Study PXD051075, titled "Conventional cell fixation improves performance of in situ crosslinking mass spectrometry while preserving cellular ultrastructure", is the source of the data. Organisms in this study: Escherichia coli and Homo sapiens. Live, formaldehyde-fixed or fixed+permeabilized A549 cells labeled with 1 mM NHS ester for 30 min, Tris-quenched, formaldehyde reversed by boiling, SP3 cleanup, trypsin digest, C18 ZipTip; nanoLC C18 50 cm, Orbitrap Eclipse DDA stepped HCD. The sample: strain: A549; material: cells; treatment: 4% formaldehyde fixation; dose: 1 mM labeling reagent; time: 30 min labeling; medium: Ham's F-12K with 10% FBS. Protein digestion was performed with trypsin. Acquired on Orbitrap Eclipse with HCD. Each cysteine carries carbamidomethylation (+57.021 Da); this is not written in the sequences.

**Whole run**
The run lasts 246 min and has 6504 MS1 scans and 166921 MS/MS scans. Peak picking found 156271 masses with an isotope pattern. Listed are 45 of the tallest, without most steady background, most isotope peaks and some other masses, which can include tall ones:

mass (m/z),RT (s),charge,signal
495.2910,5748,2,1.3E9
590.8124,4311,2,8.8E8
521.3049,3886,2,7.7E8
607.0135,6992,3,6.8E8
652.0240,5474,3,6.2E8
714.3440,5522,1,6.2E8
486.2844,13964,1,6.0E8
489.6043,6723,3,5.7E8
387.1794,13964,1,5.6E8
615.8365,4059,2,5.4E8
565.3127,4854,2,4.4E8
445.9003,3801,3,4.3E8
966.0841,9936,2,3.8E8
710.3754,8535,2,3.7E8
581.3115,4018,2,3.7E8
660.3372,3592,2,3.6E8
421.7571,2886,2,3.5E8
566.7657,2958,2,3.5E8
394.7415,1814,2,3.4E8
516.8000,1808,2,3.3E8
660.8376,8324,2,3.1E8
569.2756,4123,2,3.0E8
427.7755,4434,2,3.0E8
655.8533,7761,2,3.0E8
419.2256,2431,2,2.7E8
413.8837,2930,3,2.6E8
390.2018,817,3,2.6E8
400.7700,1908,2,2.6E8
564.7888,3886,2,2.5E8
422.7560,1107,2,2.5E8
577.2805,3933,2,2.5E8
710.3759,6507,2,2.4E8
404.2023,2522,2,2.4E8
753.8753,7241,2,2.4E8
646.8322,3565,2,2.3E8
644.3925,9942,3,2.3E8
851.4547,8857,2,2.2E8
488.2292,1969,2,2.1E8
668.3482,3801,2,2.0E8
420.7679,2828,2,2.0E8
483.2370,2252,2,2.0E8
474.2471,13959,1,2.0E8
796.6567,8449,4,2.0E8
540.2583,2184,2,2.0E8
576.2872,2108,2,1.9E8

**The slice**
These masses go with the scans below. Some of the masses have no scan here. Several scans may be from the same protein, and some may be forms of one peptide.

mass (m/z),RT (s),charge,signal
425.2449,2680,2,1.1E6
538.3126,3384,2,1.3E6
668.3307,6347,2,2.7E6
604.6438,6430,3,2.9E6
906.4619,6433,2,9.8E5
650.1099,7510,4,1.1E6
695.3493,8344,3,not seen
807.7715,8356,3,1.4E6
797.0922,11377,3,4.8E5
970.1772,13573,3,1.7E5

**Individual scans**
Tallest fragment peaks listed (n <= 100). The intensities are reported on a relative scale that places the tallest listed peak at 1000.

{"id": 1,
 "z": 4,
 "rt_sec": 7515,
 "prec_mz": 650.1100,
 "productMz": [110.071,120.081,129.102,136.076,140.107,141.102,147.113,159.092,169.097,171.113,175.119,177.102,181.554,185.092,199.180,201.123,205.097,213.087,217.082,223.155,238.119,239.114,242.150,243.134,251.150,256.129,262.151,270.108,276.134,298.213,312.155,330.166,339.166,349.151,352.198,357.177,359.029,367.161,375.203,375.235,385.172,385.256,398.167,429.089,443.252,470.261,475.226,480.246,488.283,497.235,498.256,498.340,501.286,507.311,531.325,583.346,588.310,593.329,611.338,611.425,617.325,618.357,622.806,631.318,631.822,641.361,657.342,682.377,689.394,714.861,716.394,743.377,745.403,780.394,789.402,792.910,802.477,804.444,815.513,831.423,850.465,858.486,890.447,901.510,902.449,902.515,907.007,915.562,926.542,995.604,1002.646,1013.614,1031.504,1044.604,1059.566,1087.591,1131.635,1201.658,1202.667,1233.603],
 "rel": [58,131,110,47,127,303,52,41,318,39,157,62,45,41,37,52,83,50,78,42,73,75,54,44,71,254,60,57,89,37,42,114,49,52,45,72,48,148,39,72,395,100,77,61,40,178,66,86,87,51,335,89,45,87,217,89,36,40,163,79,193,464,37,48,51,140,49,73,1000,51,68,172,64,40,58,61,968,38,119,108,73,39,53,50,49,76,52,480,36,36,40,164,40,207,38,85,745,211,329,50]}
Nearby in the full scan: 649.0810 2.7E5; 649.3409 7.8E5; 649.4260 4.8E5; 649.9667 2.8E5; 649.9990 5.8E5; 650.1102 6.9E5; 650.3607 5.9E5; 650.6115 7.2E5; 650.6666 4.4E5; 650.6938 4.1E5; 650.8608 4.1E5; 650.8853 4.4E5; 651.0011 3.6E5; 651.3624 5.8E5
Explained peaks: H immonium at 110.071, F immonium at 120.081, y1 at 175.119, b2 at 239.114, b3 at 352.198, y3 at 385.256, y4 at 498.340, y9^2+ at 507.311, y5 at 611.425, b11^2+ at 622.806, b12^2+ at 714.861, b13^2+ at 743.377, b14^2+ at 792.910, y7 at 815.513, b8 at 890.447, y16-18^2+ at 902.515, y9-18 at 995.604, y9 at 1013.614
Call: THLSLSHNPEQK(prop)GVPTGFILPIR
Assignment confidence: 40%
Close rivals: none close
Protein: C-1-tetrahydrofolate synthase, cytoplasmic (MTHFD1, P11586), if the peptide is right

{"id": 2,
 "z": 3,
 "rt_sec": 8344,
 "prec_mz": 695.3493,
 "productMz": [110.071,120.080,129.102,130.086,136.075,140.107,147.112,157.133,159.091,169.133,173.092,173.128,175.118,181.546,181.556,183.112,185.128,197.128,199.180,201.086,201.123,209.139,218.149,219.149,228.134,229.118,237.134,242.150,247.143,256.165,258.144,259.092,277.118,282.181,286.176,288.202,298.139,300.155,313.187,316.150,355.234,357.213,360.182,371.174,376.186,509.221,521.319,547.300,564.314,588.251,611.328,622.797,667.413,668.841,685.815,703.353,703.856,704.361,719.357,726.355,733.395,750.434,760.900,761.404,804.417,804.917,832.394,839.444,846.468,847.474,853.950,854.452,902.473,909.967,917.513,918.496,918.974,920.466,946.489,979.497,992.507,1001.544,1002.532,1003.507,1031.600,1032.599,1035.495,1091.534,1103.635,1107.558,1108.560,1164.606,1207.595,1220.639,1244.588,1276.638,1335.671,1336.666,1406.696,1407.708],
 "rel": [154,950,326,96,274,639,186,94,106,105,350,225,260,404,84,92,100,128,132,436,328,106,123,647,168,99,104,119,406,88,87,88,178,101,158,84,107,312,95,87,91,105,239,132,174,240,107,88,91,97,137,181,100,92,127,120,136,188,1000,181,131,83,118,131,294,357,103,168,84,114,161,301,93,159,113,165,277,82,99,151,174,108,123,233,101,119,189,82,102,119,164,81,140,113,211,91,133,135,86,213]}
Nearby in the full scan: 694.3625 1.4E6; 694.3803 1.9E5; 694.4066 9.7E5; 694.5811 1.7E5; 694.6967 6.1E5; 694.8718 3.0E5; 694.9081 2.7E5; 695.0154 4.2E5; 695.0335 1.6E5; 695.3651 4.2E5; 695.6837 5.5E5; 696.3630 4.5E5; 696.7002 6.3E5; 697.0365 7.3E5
Explained peaks: F immonium at 120.080, y1-18 at 129.102, y1-17 at 130.086, Y immonium at 136.075, y1 at 147.112, a2 at 173.092, b2 at 201.086, y2-17 at 201.123, y2 at 218.149, b3 at 300.155, y6^2+ at 360.182, int. PIC at 371.174, y4 at 509.221, y6 at 719.357, y8 at 946.489, y9 at 1003.507, y11 at 1207.595
Call: AEVYTK(prop)QGFGNLPICMAK with an M+1 precursor
Assignment confidence: 90%
Close rivals: none close
Protein: C-1-tetrahydrofolate synthase, cytoplasmic (MTHFD1, P11586)

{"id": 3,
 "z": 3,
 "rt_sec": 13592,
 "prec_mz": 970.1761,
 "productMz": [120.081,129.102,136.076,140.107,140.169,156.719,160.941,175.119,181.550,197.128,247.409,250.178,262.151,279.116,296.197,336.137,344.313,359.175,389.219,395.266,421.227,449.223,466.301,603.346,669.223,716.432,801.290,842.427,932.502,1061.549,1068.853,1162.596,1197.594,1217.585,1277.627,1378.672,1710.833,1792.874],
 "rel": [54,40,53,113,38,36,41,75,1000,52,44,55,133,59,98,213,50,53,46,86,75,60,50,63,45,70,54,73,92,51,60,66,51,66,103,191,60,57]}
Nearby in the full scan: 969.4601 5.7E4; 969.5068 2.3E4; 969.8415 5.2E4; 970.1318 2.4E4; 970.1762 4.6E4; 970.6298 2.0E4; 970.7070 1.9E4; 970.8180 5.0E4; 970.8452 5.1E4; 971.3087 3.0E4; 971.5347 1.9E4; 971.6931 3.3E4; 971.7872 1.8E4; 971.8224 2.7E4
Explained peaks: F immonium at 120.081, y1 at 175.119, y2 at 262.151, b2 at 279.116, int. PVV at 296.197, b3 at 336.137, int. PVVV at 395.266, a4 at 421.227, b4 at 449.223, int. PVVVA at 466.301, y5 at 603.346, y6 at 716.432, y8 at 932.502, y9 at 1061.549, y10 at 1162.596, y11 at 1277.627, y12 at 1378.672
Call: MFGIPVVVAVNAFK(prop)TDTESELDLISR with an M+1 precursor
Assignment confidence: 40%
Close rivals: none close
Protein: C-1-tetrahydrofolate synthase, cytoplasmic (MTHFD1, P11586), if the peptide is right

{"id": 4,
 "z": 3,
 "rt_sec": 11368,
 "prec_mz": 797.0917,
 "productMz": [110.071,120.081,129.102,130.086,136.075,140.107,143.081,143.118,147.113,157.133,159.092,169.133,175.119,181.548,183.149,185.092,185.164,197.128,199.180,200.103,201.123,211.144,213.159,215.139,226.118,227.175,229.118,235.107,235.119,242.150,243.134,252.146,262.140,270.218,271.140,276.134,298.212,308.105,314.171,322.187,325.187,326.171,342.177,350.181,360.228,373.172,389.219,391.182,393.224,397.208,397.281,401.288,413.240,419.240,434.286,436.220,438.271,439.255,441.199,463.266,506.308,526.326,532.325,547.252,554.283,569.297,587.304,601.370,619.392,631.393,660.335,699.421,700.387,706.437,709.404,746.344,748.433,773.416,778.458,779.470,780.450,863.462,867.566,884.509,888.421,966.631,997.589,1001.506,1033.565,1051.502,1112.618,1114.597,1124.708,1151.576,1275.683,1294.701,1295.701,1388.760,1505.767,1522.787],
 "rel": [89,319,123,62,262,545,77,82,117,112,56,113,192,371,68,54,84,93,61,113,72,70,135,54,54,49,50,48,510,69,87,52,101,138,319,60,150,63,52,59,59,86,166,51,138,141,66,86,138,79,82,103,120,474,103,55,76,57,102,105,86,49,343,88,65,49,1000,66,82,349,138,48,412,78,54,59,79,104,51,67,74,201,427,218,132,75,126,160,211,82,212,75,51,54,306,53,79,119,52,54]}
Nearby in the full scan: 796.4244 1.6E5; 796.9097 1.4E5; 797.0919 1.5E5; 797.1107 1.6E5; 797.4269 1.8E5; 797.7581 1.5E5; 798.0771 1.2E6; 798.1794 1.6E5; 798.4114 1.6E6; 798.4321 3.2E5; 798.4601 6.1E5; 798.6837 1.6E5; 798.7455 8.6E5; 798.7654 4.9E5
Explained peaks: F immonium at 120.081, y1-18 at 129.102, y1-17 at 130.086, Y immonium at 136.075, b2 at 143.081, y1 at 147.113, y2 at 262.140, b3 at 271.140, int. PVE at 326.171, b4 at 342.177, y3-18 at 373.172, int. FQL at 389.219, y3 at 391.182, int. DLK(prop) at 413.240, int. LPVE at 439.255, int. PVED at 441.199, int. DLK(prop)L at 526.326, int. PSSFQ at 547.252, y5-18 at 569.297, y5 at 587.304, int. PSSFQL at 660.335, y6 at 700.387, y20^3+ at 773.416, y7 at 884.509, b9 at 888.421, y8 at 997.589, b10 at 1001.506, y9 at 1112.618, b11 at 1114.597, y10 at 1275.683, y11 at 1388.760, b14 at 1505.767
Call: AAQAPSSFQLLYDLK(prop)LPVEDK
Assignment confidence: 90%
Close rivals: none close
Protein: C-1-tetrahydrofolate synthase, cytoplasmic (MTHFD1, P11586)

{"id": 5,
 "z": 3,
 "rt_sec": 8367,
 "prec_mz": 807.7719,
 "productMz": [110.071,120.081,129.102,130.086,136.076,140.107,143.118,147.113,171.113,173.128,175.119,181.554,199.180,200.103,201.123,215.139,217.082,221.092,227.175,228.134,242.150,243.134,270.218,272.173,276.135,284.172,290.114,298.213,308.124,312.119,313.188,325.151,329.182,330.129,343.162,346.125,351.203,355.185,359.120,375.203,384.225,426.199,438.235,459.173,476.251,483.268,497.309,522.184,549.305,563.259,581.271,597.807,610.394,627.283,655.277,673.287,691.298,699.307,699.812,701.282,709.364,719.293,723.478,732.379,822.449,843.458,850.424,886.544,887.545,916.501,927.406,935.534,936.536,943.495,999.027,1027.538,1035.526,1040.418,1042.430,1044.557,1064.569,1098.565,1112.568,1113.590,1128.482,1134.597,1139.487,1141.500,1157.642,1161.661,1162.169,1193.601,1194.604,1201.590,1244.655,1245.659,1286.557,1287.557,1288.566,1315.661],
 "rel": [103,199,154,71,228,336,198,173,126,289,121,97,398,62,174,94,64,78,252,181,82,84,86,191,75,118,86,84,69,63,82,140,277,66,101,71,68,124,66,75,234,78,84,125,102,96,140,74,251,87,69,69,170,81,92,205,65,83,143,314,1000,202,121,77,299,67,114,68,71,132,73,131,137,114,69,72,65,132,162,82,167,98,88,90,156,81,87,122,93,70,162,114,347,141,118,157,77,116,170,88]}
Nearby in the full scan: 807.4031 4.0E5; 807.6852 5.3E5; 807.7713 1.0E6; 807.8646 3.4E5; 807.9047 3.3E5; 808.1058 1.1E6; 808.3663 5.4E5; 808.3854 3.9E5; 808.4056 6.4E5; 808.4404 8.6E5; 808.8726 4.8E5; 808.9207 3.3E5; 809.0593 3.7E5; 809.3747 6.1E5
Explained peaks: H immonium at 110.071, y1-18 at 129.102, y1-17 at 130.086, Y immonium at 136.076, y1 at 147.113, a2 at 199.180, b2 at 227.175, a3 at 270.218, y2 at 284.172, b3 at 298.213, int. IAQ at 313.188, y6^2+ at 355.185, int. GADD at 359.120, int. AQK(prop) at 384.225, int. PEAQ at 426.199, y4 at 483.268, int. IAQK(prop) at 497.309, int. PEAQH at 563.259, b5 at 610.394, y6 at 709.364, b6 at 723.478, y7 at 822.449, b7 at 886.544, b7 iso1 at 887.545, y8 at 935.534, y8 iso1 at 936.536, y9 at 1064.569, b11 at 1244.655, b11 iso1 at 1245.659
Call: IIAQK(prop)IYGADDIELLPEAQHK
Assignment confidence: 85%
Close rivals: none close
Protein: C-1-tetrahydrofolate synthase, cytoplasmic (MTHFD1, P11586)

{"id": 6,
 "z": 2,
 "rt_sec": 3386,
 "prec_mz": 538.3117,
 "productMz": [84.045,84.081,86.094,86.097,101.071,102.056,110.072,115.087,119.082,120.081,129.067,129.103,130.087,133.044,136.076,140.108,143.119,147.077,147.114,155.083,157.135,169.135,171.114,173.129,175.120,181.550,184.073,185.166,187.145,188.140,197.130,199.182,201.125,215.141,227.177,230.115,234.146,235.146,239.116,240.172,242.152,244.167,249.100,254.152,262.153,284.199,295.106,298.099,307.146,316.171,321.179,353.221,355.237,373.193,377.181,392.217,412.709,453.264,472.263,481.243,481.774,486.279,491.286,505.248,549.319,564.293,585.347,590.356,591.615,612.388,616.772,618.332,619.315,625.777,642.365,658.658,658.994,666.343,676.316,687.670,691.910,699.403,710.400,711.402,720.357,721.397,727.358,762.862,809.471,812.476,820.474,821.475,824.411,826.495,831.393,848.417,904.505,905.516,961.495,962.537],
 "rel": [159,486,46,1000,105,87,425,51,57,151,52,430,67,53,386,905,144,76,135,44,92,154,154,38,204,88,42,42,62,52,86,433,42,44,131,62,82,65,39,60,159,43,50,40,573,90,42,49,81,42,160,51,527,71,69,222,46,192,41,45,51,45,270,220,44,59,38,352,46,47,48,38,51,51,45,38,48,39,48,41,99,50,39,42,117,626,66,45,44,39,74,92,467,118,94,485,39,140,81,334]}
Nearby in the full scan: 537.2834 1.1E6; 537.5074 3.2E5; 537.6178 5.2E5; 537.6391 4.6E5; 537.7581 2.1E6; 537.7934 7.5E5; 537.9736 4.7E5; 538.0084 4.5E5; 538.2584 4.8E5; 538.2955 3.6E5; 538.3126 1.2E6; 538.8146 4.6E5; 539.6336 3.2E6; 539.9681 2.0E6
Explained peaks: K-17 immonium at 84.081, L/I immonium at 86.097, y1-18 at 129.103, y1-17 at 130.087, a2 at 143.119, y1 at 147.114, b2 at 171.114, y2 at 234.146, y3 at 321.179, b3 at 355.237, int. GK(prop)M at 373.193, y4 at 392.217, y8^2+ at 453.264, int. GK(prop)MV at 472.263, y9^2+ at 481.774, b4 at 486.279, y5 at 491.286, b5 at 585.347, y6 at 590.356, y7 at 721.397, y8 at 905.516, y9 at 962.537
Call: LGK(prop)MVVASSK
Assignment confidence: 90%
Close rivals: none close
Protein: C-1-tetrahydrofolate synthase, cytoplasmic (MTHFD1, P11586)

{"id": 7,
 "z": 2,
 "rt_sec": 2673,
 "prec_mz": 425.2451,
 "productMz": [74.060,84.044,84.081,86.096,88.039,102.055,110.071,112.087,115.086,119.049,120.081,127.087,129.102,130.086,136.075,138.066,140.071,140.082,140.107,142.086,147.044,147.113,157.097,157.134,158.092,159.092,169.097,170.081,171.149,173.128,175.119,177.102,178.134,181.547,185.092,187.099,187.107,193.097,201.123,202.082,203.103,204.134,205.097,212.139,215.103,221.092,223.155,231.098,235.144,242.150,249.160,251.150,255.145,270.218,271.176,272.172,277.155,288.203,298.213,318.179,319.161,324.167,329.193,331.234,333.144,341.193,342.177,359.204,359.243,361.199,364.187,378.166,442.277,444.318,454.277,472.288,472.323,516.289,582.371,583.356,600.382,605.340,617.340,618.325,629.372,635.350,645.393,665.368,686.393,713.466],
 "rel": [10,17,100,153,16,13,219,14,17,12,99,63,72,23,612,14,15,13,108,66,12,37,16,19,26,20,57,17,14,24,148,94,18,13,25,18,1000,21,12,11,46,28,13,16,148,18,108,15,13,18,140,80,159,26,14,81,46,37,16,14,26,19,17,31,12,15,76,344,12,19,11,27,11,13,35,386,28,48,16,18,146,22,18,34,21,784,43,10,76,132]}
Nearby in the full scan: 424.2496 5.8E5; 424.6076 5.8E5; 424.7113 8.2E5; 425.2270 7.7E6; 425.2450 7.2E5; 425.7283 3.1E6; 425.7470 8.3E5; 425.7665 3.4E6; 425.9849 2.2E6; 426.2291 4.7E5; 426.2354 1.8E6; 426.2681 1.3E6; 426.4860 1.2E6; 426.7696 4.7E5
Explained peaks: K-17 immonium at 84.081, L/I immonium at 86.096, F immonium at 120.081, y1-18 at 129.102, y1-17 at 130.086, y1 at 147.113, a2 at 177.102, b2 at 205.097, y2 at 331.234, y3 at 444.318, y5 at 645.393
Call: GFSNLK(prop)K
Assignment confidence: 35%
Close rivals: none close
Protein: C-1-tetrahydrofolate synthase, cytoplasmic (MTHFD1, P11586), if the peptide is right

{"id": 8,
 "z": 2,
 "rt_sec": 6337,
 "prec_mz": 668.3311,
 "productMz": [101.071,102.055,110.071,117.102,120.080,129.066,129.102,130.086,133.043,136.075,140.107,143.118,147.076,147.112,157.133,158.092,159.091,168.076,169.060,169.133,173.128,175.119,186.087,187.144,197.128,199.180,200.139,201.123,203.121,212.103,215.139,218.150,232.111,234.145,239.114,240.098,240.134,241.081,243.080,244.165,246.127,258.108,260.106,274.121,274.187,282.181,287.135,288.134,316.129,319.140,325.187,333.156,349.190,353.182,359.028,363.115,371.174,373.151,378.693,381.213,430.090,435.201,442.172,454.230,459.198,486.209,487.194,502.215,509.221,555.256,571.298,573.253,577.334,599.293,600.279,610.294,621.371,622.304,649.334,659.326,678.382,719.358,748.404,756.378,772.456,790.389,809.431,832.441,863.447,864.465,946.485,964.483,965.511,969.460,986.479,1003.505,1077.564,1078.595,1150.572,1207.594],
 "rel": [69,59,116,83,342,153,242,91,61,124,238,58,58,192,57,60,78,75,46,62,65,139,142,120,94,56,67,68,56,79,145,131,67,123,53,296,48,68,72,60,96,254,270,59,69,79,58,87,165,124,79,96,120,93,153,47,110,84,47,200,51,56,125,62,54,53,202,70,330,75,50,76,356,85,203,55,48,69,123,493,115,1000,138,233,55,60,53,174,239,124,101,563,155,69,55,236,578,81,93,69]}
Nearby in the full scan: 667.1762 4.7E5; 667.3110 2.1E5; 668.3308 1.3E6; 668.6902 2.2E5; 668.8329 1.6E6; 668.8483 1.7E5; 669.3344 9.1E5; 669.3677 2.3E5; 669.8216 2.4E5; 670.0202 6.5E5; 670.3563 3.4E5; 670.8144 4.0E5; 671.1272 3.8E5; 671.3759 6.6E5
Explained peaks: a1 at 101.071, F immonium at 120.080, y1-18 at 129.102, y1-17 at 130.086, C(cam) immonium at 133.043, y1 at 147.112, a2 at 158.092, b2-18 at 168.076, b2-17 at 169.060, b2 at 186.087, y2-18 at 200.139, y2-17 at 201.123, y2 at 218.150, b3-17 at 316.129, int. FGN at 319.140, int. NLP at 325.187, b3 at 333.156, y3 at 349.190, int. CMA at 363.115, int. PIC at 371.174, b4-17 at 373.151, b5-18 at 486.209, b5-17 at 487.194, int. PICM at 502.215, y4 at 509.221, int. PICMA at 573.253, b6-18 at 599.293, b6-17 at 600.279, y5 at 622.304, precursor-18^2+ at 659.326, y6 at 719.358, b8-18 at 809.431, y7 at 832.441, y8 at 946.485, b9-18 at 969.460, y9-17 at 986.479, y9 at 1003.505, y10 at 1150.572, y11 at 1207.594
Call: QGFGNLPICMAK
Assignment confidence: 99%
Close rivals: none close
Protein: C-1-tetrahydrofolate synthase, cytoplasmic (MTHFD1, P11586) (or a close relative)
Likely also present: VCLTDVTIMER, 2+, precursor 668.83. Ions: y1 at 175.119, b2 at 260.106, y3 at 435.201, y5 at 649.334, y6 at 748.404, y9 at 1077.564

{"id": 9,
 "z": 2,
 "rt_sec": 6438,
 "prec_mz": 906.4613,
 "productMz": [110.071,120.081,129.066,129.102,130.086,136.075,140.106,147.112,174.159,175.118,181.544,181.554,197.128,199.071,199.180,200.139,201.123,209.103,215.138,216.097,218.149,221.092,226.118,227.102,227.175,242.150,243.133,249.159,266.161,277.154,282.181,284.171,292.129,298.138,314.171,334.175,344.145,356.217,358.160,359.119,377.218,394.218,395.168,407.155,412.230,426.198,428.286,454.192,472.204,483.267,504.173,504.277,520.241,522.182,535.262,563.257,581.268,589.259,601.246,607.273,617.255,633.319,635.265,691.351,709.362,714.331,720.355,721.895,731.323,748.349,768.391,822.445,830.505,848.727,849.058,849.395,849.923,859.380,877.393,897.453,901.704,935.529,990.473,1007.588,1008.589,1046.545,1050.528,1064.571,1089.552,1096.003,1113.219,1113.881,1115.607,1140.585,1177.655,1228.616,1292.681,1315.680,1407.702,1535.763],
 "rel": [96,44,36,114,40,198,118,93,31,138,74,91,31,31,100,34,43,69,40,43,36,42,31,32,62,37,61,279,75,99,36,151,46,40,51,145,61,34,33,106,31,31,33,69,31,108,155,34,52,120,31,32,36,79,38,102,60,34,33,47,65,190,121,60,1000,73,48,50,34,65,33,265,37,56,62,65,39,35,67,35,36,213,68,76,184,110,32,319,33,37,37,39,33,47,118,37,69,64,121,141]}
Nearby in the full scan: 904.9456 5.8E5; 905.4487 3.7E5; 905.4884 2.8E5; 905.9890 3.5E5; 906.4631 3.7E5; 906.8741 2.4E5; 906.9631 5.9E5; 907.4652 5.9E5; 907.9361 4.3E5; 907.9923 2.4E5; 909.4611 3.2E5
Against scan 5, this peptide measures about 609.39 Da lighter. Shared peaks include scan 5's y1, y2, y4, y6, y7, y8 and y9. Shifted by that mass: scan 5's b7 to 277.154 (b2 here), b11 to 635.265 (b6 here).
Explained peaks: H immonium at 110.071, int. GA at 129.066, y1-18 at 129.102, y1-17 at 130.086, Y immonium at 136.075, y1 at 147.112, int. LL-28 at 199.180, int. IE-28 at 215.138, int. YG at 221.092, int. PE at 227.102, int. LL at 227.175, int. IE at 243.133, a2 at 249.159, y2-18 at 266.161, b2 at 277.154, y2 at 284.171, int. YGA at 292.129, int. PEA at 298.138, b3 at 334.175, int. DDI at 344.145, int. IEL at 356.217, int. DIE at 358.160, int. GADD at 359.119, y3-18 at 394.218, int. YGAD at 407.155, y3 at 412.230, int. PEAQ at 426.198, y4 at 483.267, b5 at 520.241, int. PEAQH at 563.257, a6 at 607.273, b6-18 at 617.255, b6 at 635.265, y6-18 at 691.351, y6 at 709.362, a7 at 720.355, b7 at 748.349, y14^2+ at 768.391, y7 at 822.445, a8 at 849.395, y15^2+ at 849.923, b8-18 at 859.380, b8 at 877.393, precursor-18^2+ at 897.453, y8 at 935.529, b9 at 990.473, y9 at 1064.571, y10 at 1177.655, y11 at 1292.681, y12 at 1407.702, y14 at 1535.763
Call: IYGADDIELLPEAQHK
Assignment confidence: 99%
Close rivals: none close
Protein: C-1-tetrahydrofolate synthase, cytoplasmic (MTHFD1, P11586)

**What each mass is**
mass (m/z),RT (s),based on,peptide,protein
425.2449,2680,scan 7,GFSNLK(prop)K (only a guess),"MTHFD1, if the peptide is right"
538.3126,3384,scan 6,LGK(prop)MVVASSK,MTHFD1
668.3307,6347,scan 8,QGFGNLPICMAK,MTHFD1 (or a close relative)
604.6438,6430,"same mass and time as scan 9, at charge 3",IYGADDIELLPEAQHK,MTHFD1
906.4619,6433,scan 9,IYGADDIELLPEAQHK,MTHFD1
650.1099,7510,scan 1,THLSLSHNPEQK(prop)GVPTGFILPIR (only a guess),"MTHFD1, if the peptide is right"
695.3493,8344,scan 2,AEVYTK(prop)QGFGNLPICMAK with an M+1 precursor,MTHFD1
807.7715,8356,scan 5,IIAQK(prop)IYGADDIELLPEAQHK,MTHFD1
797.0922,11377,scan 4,AAQAPSSFQLLYDLK(prop)LPVEDK,MTHFD1
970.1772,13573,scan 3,MFGIPVVVAVNAFK(prop)TDTESELDLISR with an M+1 precursor (only a guess),"MTHFD1, if the peptide is right"

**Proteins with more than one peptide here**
- Scans 2, 4, 5, 6, 8 and 9: 6 peptides of C-1-tetrahydrofolate synthase, cytoplasmic (MTHFD1, P11586). These scans cover residues 586-595, 805-825 and 828-866 of its 935 residues. 1 of the peptides could also come from a close relative. Scans 1, 3 and 7 may belong here too.